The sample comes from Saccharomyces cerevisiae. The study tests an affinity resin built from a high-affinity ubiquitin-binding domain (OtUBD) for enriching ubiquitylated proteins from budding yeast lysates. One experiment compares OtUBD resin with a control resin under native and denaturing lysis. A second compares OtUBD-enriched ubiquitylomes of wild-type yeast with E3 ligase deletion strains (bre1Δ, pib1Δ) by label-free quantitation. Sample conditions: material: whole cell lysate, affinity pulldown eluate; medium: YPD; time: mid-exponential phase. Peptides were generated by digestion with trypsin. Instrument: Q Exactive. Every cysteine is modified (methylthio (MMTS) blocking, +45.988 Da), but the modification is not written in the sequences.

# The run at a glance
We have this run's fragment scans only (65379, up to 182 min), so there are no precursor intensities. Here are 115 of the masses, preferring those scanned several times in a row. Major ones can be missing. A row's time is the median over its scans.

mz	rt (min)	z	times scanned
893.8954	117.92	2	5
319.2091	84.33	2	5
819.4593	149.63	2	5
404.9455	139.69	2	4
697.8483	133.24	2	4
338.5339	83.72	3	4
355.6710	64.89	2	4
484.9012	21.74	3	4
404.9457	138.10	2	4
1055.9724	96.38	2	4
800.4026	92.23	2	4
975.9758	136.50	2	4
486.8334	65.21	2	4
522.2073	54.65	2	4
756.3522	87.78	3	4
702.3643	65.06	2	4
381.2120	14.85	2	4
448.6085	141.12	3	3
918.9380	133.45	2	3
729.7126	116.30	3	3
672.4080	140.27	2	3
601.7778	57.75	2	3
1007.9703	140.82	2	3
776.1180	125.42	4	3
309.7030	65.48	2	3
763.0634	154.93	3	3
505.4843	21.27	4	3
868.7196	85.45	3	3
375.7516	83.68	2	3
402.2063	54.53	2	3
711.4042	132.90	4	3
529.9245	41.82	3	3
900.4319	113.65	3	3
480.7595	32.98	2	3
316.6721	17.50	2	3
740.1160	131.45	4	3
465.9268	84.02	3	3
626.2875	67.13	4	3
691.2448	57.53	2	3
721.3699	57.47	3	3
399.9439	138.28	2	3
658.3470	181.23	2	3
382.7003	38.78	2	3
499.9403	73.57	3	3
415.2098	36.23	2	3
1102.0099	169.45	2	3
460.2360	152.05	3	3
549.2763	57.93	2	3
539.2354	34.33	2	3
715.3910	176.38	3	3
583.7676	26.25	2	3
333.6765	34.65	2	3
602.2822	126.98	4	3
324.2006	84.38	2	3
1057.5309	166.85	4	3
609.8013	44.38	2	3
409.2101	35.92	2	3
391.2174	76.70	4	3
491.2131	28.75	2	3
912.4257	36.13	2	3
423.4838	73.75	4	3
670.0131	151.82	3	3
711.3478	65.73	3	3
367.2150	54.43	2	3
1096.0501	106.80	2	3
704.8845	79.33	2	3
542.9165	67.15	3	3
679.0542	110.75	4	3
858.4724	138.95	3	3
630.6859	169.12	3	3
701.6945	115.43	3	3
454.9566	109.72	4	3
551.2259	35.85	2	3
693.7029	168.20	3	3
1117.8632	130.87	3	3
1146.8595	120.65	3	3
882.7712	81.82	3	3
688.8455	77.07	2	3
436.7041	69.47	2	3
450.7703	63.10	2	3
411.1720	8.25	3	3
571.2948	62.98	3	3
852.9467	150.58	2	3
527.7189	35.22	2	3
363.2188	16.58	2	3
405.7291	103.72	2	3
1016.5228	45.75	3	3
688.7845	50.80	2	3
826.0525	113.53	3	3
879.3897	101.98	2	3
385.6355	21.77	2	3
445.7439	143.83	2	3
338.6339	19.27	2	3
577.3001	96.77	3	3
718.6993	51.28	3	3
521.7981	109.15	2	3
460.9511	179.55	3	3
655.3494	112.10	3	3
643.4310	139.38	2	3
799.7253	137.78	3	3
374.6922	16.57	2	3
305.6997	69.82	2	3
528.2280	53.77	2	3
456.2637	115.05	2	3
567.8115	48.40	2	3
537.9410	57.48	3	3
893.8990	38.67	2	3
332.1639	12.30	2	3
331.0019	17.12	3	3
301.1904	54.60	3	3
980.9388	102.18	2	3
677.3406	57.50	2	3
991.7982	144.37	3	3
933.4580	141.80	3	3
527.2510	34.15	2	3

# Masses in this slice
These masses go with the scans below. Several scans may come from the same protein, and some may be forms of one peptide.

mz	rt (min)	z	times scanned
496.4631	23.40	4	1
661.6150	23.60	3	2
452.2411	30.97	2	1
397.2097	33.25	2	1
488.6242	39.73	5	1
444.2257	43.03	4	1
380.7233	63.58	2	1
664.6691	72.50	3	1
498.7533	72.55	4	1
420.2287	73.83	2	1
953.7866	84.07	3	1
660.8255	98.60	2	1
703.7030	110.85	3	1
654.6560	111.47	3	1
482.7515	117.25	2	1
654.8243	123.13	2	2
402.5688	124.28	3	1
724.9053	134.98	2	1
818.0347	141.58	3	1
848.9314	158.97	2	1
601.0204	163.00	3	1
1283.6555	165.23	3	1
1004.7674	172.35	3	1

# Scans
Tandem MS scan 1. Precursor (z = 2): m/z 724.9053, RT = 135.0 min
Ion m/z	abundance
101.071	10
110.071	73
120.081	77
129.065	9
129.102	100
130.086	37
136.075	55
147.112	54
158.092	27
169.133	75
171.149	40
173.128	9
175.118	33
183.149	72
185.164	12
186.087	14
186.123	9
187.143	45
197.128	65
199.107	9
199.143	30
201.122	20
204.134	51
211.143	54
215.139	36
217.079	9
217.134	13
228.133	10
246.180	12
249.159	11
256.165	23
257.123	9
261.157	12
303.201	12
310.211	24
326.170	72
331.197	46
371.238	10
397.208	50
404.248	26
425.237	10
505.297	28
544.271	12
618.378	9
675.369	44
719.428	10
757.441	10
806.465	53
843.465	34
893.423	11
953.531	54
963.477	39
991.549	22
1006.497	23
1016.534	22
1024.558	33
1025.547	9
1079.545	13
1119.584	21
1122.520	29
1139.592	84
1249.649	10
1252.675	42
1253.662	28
Potential peptides:
1) VPLDAFSTLTTVGK - high, 99%
From: pH-response regulator protein palF/RIM8 (RIM8, P53179)
Peak identities:
147.112	y1
204.134	y2
303.201	y3
404.248	y4
505.297	y5
618.378	y6
719.428	y7
806.465	y8
953.531	y9
1024.558	y10
1139.592	y11
1252.675	y12
675.369	y13^2+
197.128	b2
310.211	b3
425.237	b4
129.102	y1-H2O
130.086	y1-NH3
186.123	y2-H2O
169.133	a2
326.170	internal-PLD
397.208	internal-PLDA
544.271	internal-PLDAF
120.081	Imm-F

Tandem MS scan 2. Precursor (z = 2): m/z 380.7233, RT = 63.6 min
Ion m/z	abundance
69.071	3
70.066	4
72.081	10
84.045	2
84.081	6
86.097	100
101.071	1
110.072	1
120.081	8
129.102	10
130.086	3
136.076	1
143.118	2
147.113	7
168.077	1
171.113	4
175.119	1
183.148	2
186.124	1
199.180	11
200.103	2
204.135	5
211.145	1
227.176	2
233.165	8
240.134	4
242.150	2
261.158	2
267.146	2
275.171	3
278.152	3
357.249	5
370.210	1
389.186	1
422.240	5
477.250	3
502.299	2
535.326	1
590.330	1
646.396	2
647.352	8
Potential peptides:
1) IGLAQMK - high, 99%
From: Mitochondrial import receptor subunit TOM70 (TOM70, P07213)
Peak identities:
147.113	y1
278.152	y2
477.250	y4
590.330	y5
647.352	y6
171.113	b2
129.102	y1-H2O
130.086	y1-NH3
389.186	y3-NH3
143.118	a2
200.103	internal-AQ
242.150	internal-GLA
370.210	internal-GLAQ
84.045	Imm-Q-NH3
84.081	Imm-K-NH3
86.097	Imm-L/I
101.071	Imm-Q

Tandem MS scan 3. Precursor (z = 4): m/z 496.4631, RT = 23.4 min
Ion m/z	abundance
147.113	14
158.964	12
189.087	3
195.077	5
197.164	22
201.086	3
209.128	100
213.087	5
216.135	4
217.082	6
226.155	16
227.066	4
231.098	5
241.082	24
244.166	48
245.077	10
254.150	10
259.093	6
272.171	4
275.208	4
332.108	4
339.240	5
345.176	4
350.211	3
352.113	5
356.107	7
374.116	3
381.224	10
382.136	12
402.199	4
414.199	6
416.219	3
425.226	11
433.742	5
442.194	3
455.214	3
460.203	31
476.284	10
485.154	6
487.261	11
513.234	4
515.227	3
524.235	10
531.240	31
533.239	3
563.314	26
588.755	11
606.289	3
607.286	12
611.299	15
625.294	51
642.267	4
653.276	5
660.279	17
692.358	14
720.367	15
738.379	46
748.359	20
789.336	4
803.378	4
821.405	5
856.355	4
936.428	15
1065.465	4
Potential peptides:
1) KSEDAEEEEDEESSNKK - high, 99%
From: Nuclear localization sequence-binding protein (NSR1, P27476)
Peak identities:
147.113	y1
275.208	y2
476.284	y4
563.314	y5
692.358	y6
821.405	y7
936.428	y8
1065.465	y9
533.239	y9^2+
216.135	b2
345.176	b3
460.203	b4
531.240	b5
660.279	b6
789.336	b7
803.378	y7-H2O
402.199	y7-H2O^2+
524.235	y9-H2O^2+
588.755	y10-H2O^2+
653.276	y11-H2O^2+
442.194	b4-H2O
513.234	b5-H2O
642.267	b6-H2O
332.108	internal-SED

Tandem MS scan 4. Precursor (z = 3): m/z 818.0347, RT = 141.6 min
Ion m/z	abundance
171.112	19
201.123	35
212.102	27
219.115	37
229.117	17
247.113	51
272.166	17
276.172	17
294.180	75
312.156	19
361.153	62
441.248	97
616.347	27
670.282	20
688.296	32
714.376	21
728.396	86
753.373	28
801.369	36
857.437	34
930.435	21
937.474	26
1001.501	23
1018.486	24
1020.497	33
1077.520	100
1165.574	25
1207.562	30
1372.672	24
Potential peptides:
1) M(ox)VNPETLENDSEGYESSIFFK - high, 99%
From: pH-response regulator protein palF/RIM8 (RIM8, P53179)
Peak identities:
294.180	y2
441.248	y3
728.396	y6
857.437	y7
1020.497	y8
1077.520	y9
247.113	b2
361.153	b3
688.296	b6
276.172	y2-H2O
670.282	b6-H2O
219.115	a2
201.123	internal-SI
212.102	internal-NP

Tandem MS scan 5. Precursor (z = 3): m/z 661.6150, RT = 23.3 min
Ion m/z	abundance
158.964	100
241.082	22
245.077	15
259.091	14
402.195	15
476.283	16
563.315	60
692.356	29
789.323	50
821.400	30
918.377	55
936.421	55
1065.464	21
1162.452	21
Same neutral mass as scan 3, at another charge and at about the same time. The peaks in common include scan 3's b7, y4, y5, y6, y7, y8 and y9.
Potential peptides:
1) KSEDAEEEEDEESSNKK - fairly high, 90%
From: Nuclear localization sequence-binding protein (NSR1, P27476)
Peak identities:
476.283	y4
563.315	y5
692.356	y6
821.400	y7
936.421	y8
1065.464	y9
789.323	b7
918.377	b8
1162.452	b10
402.195	y7-H2O^2+
241.082	internal-EE-H2O
245.077	internal-ED
259.091	internal-EE

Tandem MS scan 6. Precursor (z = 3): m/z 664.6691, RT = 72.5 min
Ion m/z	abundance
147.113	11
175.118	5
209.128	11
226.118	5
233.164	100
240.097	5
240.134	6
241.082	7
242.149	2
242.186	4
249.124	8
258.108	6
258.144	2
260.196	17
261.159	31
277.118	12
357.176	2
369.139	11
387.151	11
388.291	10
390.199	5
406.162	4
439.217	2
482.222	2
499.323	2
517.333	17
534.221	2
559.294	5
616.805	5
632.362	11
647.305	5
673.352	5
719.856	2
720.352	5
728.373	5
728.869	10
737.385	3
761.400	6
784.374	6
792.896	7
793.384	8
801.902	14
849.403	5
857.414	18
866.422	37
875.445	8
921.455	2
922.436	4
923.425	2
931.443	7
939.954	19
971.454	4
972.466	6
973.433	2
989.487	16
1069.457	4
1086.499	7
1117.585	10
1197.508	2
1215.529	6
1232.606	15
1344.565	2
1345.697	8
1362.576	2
Potential peptides:
1) LFEEQLDKNNEDEKLK - high, 99%
From: Mitochondrial import receptor subunit TOM70 (TOM70, P07213)
Peak identities:
147.113	y1
260.196	y2
388.291	y3
517.333	y4
632.362	y5
761.400	y6
875.445	y7
989.487	y8
1117.585	y9
559.294	y9^2+
1232.606	y10
616.805	y10^2+
1345.697	y11
673.352	y11^2+
737.385	y12^2+
801.902	y13^2+
866.422	y14^2+
939.954	y15^2+
261.159	b2
390.199	b3
647.305	b5
242.186	y2-H2O
499.323	y4-H2O
972.466	y8-NH3
728.373	y12-H2O^2+
728.869	y12-NH3^2+
792.896	y13-H2O^2+
793.384	y13-NH3^2+
931.443	y15-NH3^2+
857.414	b7-H2O
233.164	a2
240.097	internal-EQ-H2O
240.134	internal-EK-H2O
242.149	internal-QL
249.124	internal-FE-CO
258.108	internal-EQ
258.144	internal-EK
277.118	internal-FE
357.176	internal-QLD
369.139	internal-EEQ-H2O
387.151	internal-EEQ
406.162	internal-FEE
534.221	internal-FEEQ

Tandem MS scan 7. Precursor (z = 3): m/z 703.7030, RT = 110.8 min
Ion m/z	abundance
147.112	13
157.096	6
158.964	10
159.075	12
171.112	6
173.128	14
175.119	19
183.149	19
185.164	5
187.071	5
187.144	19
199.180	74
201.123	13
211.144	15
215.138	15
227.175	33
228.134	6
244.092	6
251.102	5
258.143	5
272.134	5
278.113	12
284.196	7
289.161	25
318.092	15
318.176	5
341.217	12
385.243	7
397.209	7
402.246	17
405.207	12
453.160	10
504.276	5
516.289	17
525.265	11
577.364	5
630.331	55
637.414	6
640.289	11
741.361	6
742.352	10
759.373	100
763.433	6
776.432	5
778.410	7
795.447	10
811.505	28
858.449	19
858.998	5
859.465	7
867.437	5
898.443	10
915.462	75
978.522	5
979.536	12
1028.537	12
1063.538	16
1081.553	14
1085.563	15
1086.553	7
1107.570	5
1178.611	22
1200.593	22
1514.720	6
Potential peptides:
1) IIGTPIGEQN(deam)GLGVENNINR - high, 98%
From: pH-response regulator protein palF/RIM8 (RIM8, P53179)
Peak identities:
175.119	y1
289.161	y2
402.246	y3
516.289	y4
630.331	y5
759.373	y6
858.449	y7
915.462	y8
1028.537	y9
1085.563	y10
1200.593	y11
1514.720	y14
227.175	b2
284.196	b3
385.243	b4
1081.553	b11
272.134	y2-NH3
741.361	y6-H2O
742.352	y6-NH3
898.443	y8-NH3
577.364	b6-H2O
763.433	b8-H2O
1063.538	b11-H2O
199.180	a2
157.096	internal-GV
159.075	internal-GT
171.112	internal-IG
183.149	internal-PI-CO
187.071	internal-GE
211.144	internal-PI
228.134	internal-NI
244.092	internal-QN(deam)
397.209	internal-PIGE
525.265	internal-PIGEQ
640.289	internal-PIGEQN(deam)

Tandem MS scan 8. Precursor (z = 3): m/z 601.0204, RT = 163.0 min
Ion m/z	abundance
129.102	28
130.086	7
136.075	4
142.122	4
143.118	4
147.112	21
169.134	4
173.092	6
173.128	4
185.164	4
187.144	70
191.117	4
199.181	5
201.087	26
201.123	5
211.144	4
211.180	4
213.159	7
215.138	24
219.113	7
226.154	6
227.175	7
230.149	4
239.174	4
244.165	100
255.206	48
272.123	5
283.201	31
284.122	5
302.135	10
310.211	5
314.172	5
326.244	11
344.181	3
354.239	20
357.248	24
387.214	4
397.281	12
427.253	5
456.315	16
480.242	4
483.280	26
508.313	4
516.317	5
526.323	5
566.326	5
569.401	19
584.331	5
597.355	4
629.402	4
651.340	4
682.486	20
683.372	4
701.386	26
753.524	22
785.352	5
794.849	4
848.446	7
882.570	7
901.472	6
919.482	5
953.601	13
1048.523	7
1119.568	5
Potential peptides:
1) TKTGIEAFAEALLVIPK - high, 99%
From: T-complex protein 1 subunit zeta (CCT6, P39079)
Peak identities:
147.112	y1
244.165	y2
357.248	y3
456.315	y4
569.401	y5
682.486	y6
753.524	y7
882.570	y8
953.601	y9
230.149	b2
701.386	b7
848.446	b8
919.482	b9
1048.523	b10
1119.568	b11
129.102	y1-H2O
130.086	y1-NH3
226.154	y2-H2O
314.172	b3-NH3
683.372	b7-H2O
901.472	b9-H2O
173.092	internal-EA-CO
185.164	internal-LV-CO
191.117	internal-AF-CO
199.181	internal-LL-CO
201.087	internal-EA
211.144	internal-IP
213.159	internal-LV
219.113	internal-AF
227.175	internal-LL
272.123	internal-AEA
310.211	internal-VIP
326.244	internal-LLV
397.281	internal-ALLV
427.253	internal-EALL

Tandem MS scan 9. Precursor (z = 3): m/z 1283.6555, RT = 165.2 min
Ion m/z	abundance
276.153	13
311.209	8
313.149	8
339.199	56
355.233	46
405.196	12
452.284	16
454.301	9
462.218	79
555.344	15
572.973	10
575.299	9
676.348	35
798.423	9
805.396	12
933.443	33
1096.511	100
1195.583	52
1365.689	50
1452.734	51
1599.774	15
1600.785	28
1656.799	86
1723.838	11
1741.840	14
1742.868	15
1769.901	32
Potential peptides:
1) LQLVTGGEAQNSVEDLSPQILGFSGLVYQETIGEEK - high, 99%
From: T-complex protein 1 subunit zeta (CCT6, P39079)
Peak identities:
276.153	y2
405.196	y3
462.218	y4
575.299	y5
676.348	y6
805.396	y7
933.443	y8
1096.511	y9
1195.583	y10
1365.689	y12
1452.734	y13
1599.774	y14
1656.799	y15
1769.901	y16
355.233	b3
454.301	b4
555.344	b5
798.423	b8
1741.840	b17
1723.838	b17-H2O
313.149	internal-SPQ
339.199	internal-PQI
452.284	internal-PQIL
1600.785	y14 iso1

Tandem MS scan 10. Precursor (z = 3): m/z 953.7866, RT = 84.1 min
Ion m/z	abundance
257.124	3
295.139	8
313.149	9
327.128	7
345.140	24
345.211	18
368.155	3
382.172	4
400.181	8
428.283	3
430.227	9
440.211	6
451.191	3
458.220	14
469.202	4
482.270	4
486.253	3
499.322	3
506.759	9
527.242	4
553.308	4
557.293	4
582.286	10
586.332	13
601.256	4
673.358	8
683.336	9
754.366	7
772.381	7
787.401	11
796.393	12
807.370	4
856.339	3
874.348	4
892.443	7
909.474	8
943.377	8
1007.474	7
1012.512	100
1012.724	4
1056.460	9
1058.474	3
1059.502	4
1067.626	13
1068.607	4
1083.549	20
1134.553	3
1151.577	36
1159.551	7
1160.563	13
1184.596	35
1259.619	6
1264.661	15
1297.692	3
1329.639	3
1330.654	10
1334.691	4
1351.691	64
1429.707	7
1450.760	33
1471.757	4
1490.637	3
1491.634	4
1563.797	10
Potential peptides:
1) SEQQQSDASIPSQSSITAPQNSPSNLR at M+2 - fairly high, 85%
2) SEQQQSDASIPSQ(deam)SSITAPQNSPSNLR at M+1 - very low, 5%
Deamidation and a 13C precursor both add about 1 Da.
From: pH-response regulator protein palF/RIM8 (RIM8, P53179)
Peak identities (top candidate):
586.332	y5
673.358	y6
787.401	y7
1012.512	y9
506.759	y9^2+
1083.549	y10
1184.596	y11
1297.692	y12
1471.757	y14
892.443	y17^2+
345.140	b3
601.256	b5
874.348	b8
327.128	b3-H2O
856.339	b8-H2O
943.377	b9-H2O
1056.460	b10-H2O
295.139	internal-PSQ-H2O
313.149	internal-PSQ
400.181	internal-PSQS

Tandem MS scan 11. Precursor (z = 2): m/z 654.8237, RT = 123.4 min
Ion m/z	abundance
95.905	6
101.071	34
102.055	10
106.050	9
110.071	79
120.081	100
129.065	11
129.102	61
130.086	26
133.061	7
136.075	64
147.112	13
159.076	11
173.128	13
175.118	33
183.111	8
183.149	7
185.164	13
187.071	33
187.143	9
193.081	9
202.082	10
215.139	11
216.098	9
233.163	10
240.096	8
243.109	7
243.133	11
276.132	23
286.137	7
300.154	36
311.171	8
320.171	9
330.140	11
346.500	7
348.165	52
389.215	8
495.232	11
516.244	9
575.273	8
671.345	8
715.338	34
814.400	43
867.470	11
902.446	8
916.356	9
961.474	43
Potential peptides:
1) (pyro)-QVHFVYETFR - fairly high, 90%
From: ATP-dependent RNA helicase HCA4 (HCA4, P20448) (or a close relative)
Peak identities:
175.118	y1
715.338	y5
814.400	y6
961.474	y7
348.165	b3
495.232	b4
183.111	a2
320.171	a3
101.071	Imm-Q
102.055	Imm-E
110.071	Imm-H
120.081	Imm-F
136.075	Imm-Y

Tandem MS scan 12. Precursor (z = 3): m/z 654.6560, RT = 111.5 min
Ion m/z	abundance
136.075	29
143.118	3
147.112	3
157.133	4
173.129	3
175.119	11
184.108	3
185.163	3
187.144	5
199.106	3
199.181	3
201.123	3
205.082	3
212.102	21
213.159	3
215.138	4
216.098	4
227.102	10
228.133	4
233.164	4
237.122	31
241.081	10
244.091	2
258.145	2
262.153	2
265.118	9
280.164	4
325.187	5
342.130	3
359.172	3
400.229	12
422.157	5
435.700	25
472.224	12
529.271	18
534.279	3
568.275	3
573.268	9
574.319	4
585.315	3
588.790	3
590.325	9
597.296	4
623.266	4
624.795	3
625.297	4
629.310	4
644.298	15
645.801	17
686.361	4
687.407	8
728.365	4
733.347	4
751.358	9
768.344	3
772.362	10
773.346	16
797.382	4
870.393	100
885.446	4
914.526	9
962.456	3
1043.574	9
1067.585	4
Potential peptides: unassigned

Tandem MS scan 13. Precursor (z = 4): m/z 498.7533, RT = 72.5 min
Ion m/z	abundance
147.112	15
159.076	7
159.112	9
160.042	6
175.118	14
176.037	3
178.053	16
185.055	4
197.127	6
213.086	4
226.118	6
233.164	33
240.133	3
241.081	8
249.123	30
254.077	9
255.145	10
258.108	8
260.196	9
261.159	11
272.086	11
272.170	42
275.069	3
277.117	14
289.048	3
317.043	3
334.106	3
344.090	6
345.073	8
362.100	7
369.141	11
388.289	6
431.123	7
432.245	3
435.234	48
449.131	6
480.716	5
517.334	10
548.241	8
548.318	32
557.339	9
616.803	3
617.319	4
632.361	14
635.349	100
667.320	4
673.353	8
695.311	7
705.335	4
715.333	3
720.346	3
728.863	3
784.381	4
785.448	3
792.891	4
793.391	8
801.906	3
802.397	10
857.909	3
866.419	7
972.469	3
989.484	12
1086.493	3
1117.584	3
Same neutral mass as scan 6, at another charge and at about the same time. Shared peaks include that scan's y4, y5, y8, y9, y10^2+, y11^2+, y13^2+ and y14^2+.
Potential peptides:
1) LFEEQLDKNNEDEKLK - high, 99%
From: Mitochondrial import receptor subunit TOM70 (TOM70, P07213)
Peak identities:
147.112	y1
260.196	y2
388.289	y3
517.334	y4
632.361	y5
989.484	y8
1117.584	y9
616.803	y10^2+
673.353	y11^2+
801.906	y13^2+
866.419	y14^2+
261.159	b2
972.469	y8-NH3
728.863	y12-NH3^2+
792.891	y13-H2O^2+
793.391	y13-NH3^2+
857.909	b14-H2O^2+
233.164	a2

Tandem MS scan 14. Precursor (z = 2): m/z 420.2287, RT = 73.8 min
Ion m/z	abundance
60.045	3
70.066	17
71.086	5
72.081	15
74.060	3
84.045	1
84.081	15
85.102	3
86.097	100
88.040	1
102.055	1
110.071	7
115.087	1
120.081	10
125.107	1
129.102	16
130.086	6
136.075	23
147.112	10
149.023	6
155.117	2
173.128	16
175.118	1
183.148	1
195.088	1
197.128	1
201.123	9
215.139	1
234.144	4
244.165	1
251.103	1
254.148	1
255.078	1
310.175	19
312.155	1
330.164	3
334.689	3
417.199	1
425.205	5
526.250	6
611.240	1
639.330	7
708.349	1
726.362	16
Potential peptides:
1) LSLTDYK - high, 99%
From: ATP-dependent RNA helicase HCA4 (HCA4, P20448) (or a close relative)
Peak identities:
147.112	y1
310.175	y2
425.205	y3
526.250	y4
639.330	y5
726.362	y6
201.123	b2
129.102	y1-H2O
130.086	y1-NH3
708.349	y6-H2O
173.128	a2
197.128	internal-LT-H2O
215.139	internal-LT
312.155	internal-LTD-H2O
330.164	internal-LTD
417.199	internal-SLTD
60.045	Imm-S
74.060	Imm-T
84.081	Imm-K-NH3
86.097	Imm-L/I
88.040	Imm-D
136.075	Imm-Y

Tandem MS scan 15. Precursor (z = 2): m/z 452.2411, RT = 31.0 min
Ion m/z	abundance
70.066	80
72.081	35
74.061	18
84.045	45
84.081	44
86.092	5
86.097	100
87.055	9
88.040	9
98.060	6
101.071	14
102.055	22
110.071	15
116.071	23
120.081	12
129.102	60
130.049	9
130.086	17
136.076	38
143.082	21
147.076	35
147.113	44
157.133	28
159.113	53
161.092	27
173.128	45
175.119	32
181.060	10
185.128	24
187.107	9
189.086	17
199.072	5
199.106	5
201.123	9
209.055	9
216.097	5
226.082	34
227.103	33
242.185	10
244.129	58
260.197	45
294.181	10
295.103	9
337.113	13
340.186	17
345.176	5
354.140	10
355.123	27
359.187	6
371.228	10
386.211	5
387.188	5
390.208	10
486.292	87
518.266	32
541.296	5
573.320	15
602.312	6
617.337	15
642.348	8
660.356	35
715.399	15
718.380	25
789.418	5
Potential peptides:
1) STLKETPQ - high, 99%
From: T-complex protein 1 subunit zeta (CCT6, P39079)
Peak identities:
147.076	y1
244.129	y2
345.176	y3
602.312	y5
715.399	y6
189.086	b2
660.356	b6
130.049	y1-NH3
227.103	y2-NH3
541.296	b5-H2O
642.348	b6-H2O
161.092	a2
371.228	internal-LKE
70.066	Imm-P
74.061	Imm-T
84.045	Imm-E-H2O
84.081	Imm-K-NH3
86.097	Imm-L/I
101.071	Imm-Q
102.055	Imm-E

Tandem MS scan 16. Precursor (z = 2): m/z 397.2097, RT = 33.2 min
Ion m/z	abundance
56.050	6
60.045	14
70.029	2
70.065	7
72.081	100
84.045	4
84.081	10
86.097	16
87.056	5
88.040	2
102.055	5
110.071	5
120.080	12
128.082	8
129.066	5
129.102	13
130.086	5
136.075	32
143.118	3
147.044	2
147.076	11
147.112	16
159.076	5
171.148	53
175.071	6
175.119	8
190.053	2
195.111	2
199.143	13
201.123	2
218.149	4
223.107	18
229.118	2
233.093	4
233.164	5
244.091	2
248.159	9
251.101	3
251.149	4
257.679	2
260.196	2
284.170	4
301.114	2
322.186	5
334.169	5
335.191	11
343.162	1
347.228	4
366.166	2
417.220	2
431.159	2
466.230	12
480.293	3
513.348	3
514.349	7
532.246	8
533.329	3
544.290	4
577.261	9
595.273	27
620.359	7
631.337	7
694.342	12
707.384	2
Potential peptides:
1) VVEMSTK - high, 99%
From: Mitochondrial import receptor subunit TOM70 (TOM70, P07213)
Peak identities:
147.112	y1
248.159	y2
335.191	y3
466.230	y4
595.273	y5
694.342	y6
199.143	b2
129.102	y1-H2O
130.086	y1-NH3
577.261	y5-H2O
171.148	a2
201.123	internal-VE-CO
229.118	internal-VE
60.045	Imm-S
72.081	Imm-V
84.045	Imm-E-H2O
84.081	Imm-K-NH3
102.055	Imm-E

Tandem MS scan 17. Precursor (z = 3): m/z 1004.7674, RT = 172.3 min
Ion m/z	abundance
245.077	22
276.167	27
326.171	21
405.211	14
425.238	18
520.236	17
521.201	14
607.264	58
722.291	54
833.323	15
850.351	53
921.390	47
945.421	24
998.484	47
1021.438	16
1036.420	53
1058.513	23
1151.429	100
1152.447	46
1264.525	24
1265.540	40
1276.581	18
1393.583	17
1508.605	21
Potential peptides:
1) NSGFDPLDVLAM(ox)VEDELDDAQDSDETR - high, 99%
From: T-complex protein 1 subunit zeta (CCT6, P39079)
Peak identities:
276.167	y2
405.211	y3
520.236	y4
607.264	y5
722.291	y6
850.351	y7
921.390	y8
1036.420	y9
1151.429	y10
1264.525	y11
1393.583	y12
1508.605	y13
521.201	b5
945.421	b9
1058.513	b10
1276.581	b12
833.323	y7-NH3
245.077	internal-ED
326.171	internal-DPL
425.238	internal-PLDV

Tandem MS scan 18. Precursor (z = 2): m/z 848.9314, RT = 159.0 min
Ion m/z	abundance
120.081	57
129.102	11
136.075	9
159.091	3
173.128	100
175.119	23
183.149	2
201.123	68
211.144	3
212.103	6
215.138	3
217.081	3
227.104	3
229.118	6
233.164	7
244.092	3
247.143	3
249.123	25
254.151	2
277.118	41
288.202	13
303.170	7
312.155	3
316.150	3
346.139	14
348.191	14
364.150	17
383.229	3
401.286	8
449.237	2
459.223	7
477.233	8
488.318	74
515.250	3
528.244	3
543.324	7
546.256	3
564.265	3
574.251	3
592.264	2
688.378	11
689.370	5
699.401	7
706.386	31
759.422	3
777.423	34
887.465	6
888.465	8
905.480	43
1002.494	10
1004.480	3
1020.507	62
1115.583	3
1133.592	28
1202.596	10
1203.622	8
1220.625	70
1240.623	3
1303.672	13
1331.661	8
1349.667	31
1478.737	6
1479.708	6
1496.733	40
Potential peptides: no confident match

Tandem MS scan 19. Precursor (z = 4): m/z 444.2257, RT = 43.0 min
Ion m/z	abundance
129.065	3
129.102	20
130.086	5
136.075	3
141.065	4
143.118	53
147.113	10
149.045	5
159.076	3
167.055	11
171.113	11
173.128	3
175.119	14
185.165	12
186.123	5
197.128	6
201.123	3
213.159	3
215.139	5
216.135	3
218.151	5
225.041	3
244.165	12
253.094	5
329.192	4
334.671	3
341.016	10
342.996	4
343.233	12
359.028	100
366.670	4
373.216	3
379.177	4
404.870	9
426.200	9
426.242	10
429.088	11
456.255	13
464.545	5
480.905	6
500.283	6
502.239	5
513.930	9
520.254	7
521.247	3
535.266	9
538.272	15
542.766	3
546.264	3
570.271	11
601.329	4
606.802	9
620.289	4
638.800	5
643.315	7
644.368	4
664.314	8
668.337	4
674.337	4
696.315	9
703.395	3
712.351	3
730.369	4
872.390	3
Potential peptides:
1) GLVLDHGGRHPDM(ox)PTR - high, 99%
From: T-complex protein 1 subunit zeta (CCT6, P39079)
Peak identities:
175.119	y1
373.216	y3
520.254	y4
366.670	y6^2+
570.271	y10^2+
638.800	y11^2+
426.200	y11^3+
696.315	y12^2+
464.545	y12^3+
502.239	y13^3+
535.266	y14^3+
171.113	b2
456.255	y4-CH4SO
668.337	y6-CH4SO
334.671	y6-CH4SO^2+
538.272	y10-CH4SO^2+
606.802	y11-CH4SO^2+
664.314	y12-CH4SO^2+
143.118	a2

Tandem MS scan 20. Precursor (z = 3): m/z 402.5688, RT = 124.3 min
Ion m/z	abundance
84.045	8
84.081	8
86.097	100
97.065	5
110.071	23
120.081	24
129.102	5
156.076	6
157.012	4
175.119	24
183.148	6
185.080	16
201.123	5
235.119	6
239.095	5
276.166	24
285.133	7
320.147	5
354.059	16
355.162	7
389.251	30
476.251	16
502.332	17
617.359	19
Potential peptides:
1) KM(ox)SLIDLLTR - high, 99%
From: Zinc-regulated transporter 3 (ZRT3, P34240)
Peak identities:
175.119	y1
276.166	y2
389.251	y3
502.332	y4
617.359	y5
476.251	b4
201.123	internal-SL
84.081	Imm-K-NH3
86.097	Imm-L/I

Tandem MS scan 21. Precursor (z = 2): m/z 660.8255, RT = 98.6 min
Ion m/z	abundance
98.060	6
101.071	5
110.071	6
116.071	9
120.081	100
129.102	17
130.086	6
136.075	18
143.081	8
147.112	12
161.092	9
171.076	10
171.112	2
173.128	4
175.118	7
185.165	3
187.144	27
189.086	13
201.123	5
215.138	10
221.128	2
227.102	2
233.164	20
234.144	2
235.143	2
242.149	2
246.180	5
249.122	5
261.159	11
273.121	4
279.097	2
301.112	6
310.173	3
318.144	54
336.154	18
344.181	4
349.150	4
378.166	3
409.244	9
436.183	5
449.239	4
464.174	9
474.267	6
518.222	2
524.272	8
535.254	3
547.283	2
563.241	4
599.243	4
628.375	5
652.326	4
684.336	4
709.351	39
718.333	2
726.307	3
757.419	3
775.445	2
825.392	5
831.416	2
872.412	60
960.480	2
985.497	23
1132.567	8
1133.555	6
Potential peptides:
1) STFLYGQDYVK - high, 99%
From: pH-response regulator protein palF/RIM8 (RIM8, P53179)
Peak identities:
147.112	y1
246.180	y2
409.244	y3
524.272	y4
652.326	y5
709.351	y6
872.412	y7
985.497	y8
1132.567	y9
189.086	b2
336.154	b3
449.239	b4
129.102	y1-H2O
130.086	y1-NH3
171.076	b2-H2O
318.144	b3-H2O
161.092	a2
221.128	internal-TF-CO
233.164	internal-FL-CO
249.122	internal-TF
261.159	internal-FL
279.097	internal-DY
301.112	internal-GQD
349.150	internal-YGQ
378.166	internal-DYV
464.174	internal-YGQD
101.071	Imm-Q
120.081	Imm-F
136.075	Imm-Y

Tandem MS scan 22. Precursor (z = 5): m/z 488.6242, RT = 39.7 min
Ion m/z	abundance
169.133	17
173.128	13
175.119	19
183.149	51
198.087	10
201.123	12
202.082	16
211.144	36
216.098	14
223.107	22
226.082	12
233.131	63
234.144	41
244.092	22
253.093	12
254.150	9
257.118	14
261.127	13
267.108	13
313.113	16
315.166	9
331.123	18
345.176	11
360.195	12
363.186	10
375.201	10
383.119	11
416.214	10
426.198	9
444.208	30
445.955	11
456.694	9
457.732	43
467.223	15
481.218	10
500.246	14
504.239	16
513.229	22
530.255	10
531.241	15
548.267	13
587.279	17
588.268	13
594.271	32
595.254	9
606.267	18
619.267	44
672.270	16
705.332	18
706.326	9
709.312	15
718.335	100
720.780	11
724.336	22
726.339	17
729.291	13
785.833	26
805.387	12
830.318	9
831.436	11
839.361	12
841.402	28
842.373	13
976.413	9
Potential peptides:
1) LSNESQPLLNHDDHDHSHESK - high, 99%
From: Vacuolar zinc transporter ZRC1 (ZRC1, P20107)
Peak identities:
234.144	y2
363.186	y3
500.246	y4
587.279	y5
724.336	y6
839.361	y7
976.413	y8
672.270	y11^2+
729.291	y12^2+
785.833	y13^2+
842.373	y14^2+
594.271	y15^3+
201.123	b2
315.166	b3
444.208	b4
531.241	b5
345.176	y3-H2O
706.326	y6-H2O
720.780	y12-NH3^2+
426.198	b4-H2O
513.229	b5-H2O
173.128	a2
416.214	a4
313.113	internal-SNE-H2O
331.123	internal-SNE

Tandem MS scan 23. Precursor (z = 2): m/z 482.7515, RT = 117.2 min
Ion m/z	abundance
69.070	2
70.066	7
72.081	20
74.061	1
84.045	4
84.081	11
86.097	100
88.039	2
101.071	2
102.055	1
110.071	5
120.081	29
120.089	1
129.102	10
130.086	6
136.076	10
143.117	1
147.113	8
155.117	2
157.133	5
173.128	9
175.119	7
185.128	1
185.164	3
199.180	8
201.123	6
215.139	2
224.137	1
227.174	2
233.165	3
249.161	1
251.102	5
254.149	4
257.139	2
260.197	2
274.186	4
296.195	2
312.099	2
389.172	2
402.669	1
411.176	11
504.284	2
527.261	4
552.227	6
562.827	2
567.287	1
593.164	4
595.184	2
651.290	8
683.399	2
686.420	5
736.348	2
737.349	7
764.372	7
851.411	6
Potential peptides:
1) LSLVCEVR - high, 99%
From: pH-response regulator protein palF/RIM8 (RIM8, P53179)
Peak identities:
175.119	y1
274.186	y2
552.227	y4
651.290	y5
764.372	y6
851.411	y7
201.123	b2
296.195	b3-H2O
173.128	a2
72.081	Imm-V
84.045	Imm-E-H2O
86.097	Imm-L/I
102.055	Imm-E

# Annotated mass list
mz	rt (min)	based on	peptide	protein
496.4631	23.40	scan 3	KSEDAEEEEDEESSNKK	NSR1
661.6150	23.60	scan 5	KSEDAEEEEDEESSNKK	NSR1
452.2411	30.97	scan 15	STLKETPQ	CCT6
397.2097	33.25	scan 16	VVEMSTK	TOM70
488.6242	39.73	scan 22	LSNESQPLLNHDDHDHSHESK	ZRC1
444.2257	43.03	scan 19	GLVLDHGGRHPDM(ox)PTR	CCT6
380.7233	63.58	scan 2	IGLAQMK	TOM70
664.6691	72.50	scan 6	LFEEQLDKNNEDEKLK	TOM70
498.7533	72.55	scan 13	LFEEQLDKNNEDEKLK	TOM70
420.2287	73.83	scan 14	LSLTDYK	HCA4 (or a close relative)
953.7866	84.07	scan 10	SEQQQSDASIPSQSSITAPQNSPSNLR at M+2	RIM8
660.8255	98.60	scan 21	STFLYGQDYVK	RIM8
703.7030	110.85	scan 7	IIGTPIGEQN(deam)GLGVENNINR	RIM8
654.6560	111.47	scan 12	unknown	-
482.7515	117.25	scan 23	LSLVCEVR	RIM8
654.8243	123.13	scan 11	(pyro)-QVHFVYETFR	HCA4 (or a close relative)
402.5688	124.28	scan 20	KM(ox)SLIDLLTR	ZRT3
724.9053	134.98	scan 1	VPLDAFSTLTTVGK	RIM8
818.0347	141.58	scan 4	M(ox)VNPETLENDSEGYESSIFFK	RIM8
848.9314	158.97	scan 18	unknown	-
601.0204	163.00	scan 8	TKTGIEAFAEALLVIPK	CCT6
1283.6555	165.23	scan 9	LQLVTGGEAQNSVEDLSPQILGFSGLVYQETIGEEK	CCT6
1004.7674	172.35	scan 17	NSGFDPLDVLAM(ox)VEDELDDAQDSDETR	CCT6

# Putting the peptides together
- Scans 1, 4, 7, 10, 21 and 23: 6 peptides of pH-response regulator protein palF/RIM8 (RIM8, P53179). These scans cover residues 75-82, 103-113, 348-361, 388-407, 415-435 and 463-489 of its 542 residues.
- Scans 2, 6, 13 and 16: 3 peptides of Mitochondrial import receptor subunit TOM70 (TOM70, P07213). These scans cover residues 151-157, 311-326 and 546-552 of its 617 residues.
- Scans 8, 9, 15, 17 and 19: 5 peptides of T-complex protein 1 subunit zeta (CCT6, P39079). These scans cover residues 212-227, 328-363, 440-456, 461-487 and 539-546 of its 546 residues.
- Scans 11 and 14: 2 peptides of ATP-dependent RNA helicase HCA4 (HCA4, P20448). These scans cover residues 238-244 and 303-312 of its 770 residues. Each could also come from a close relative.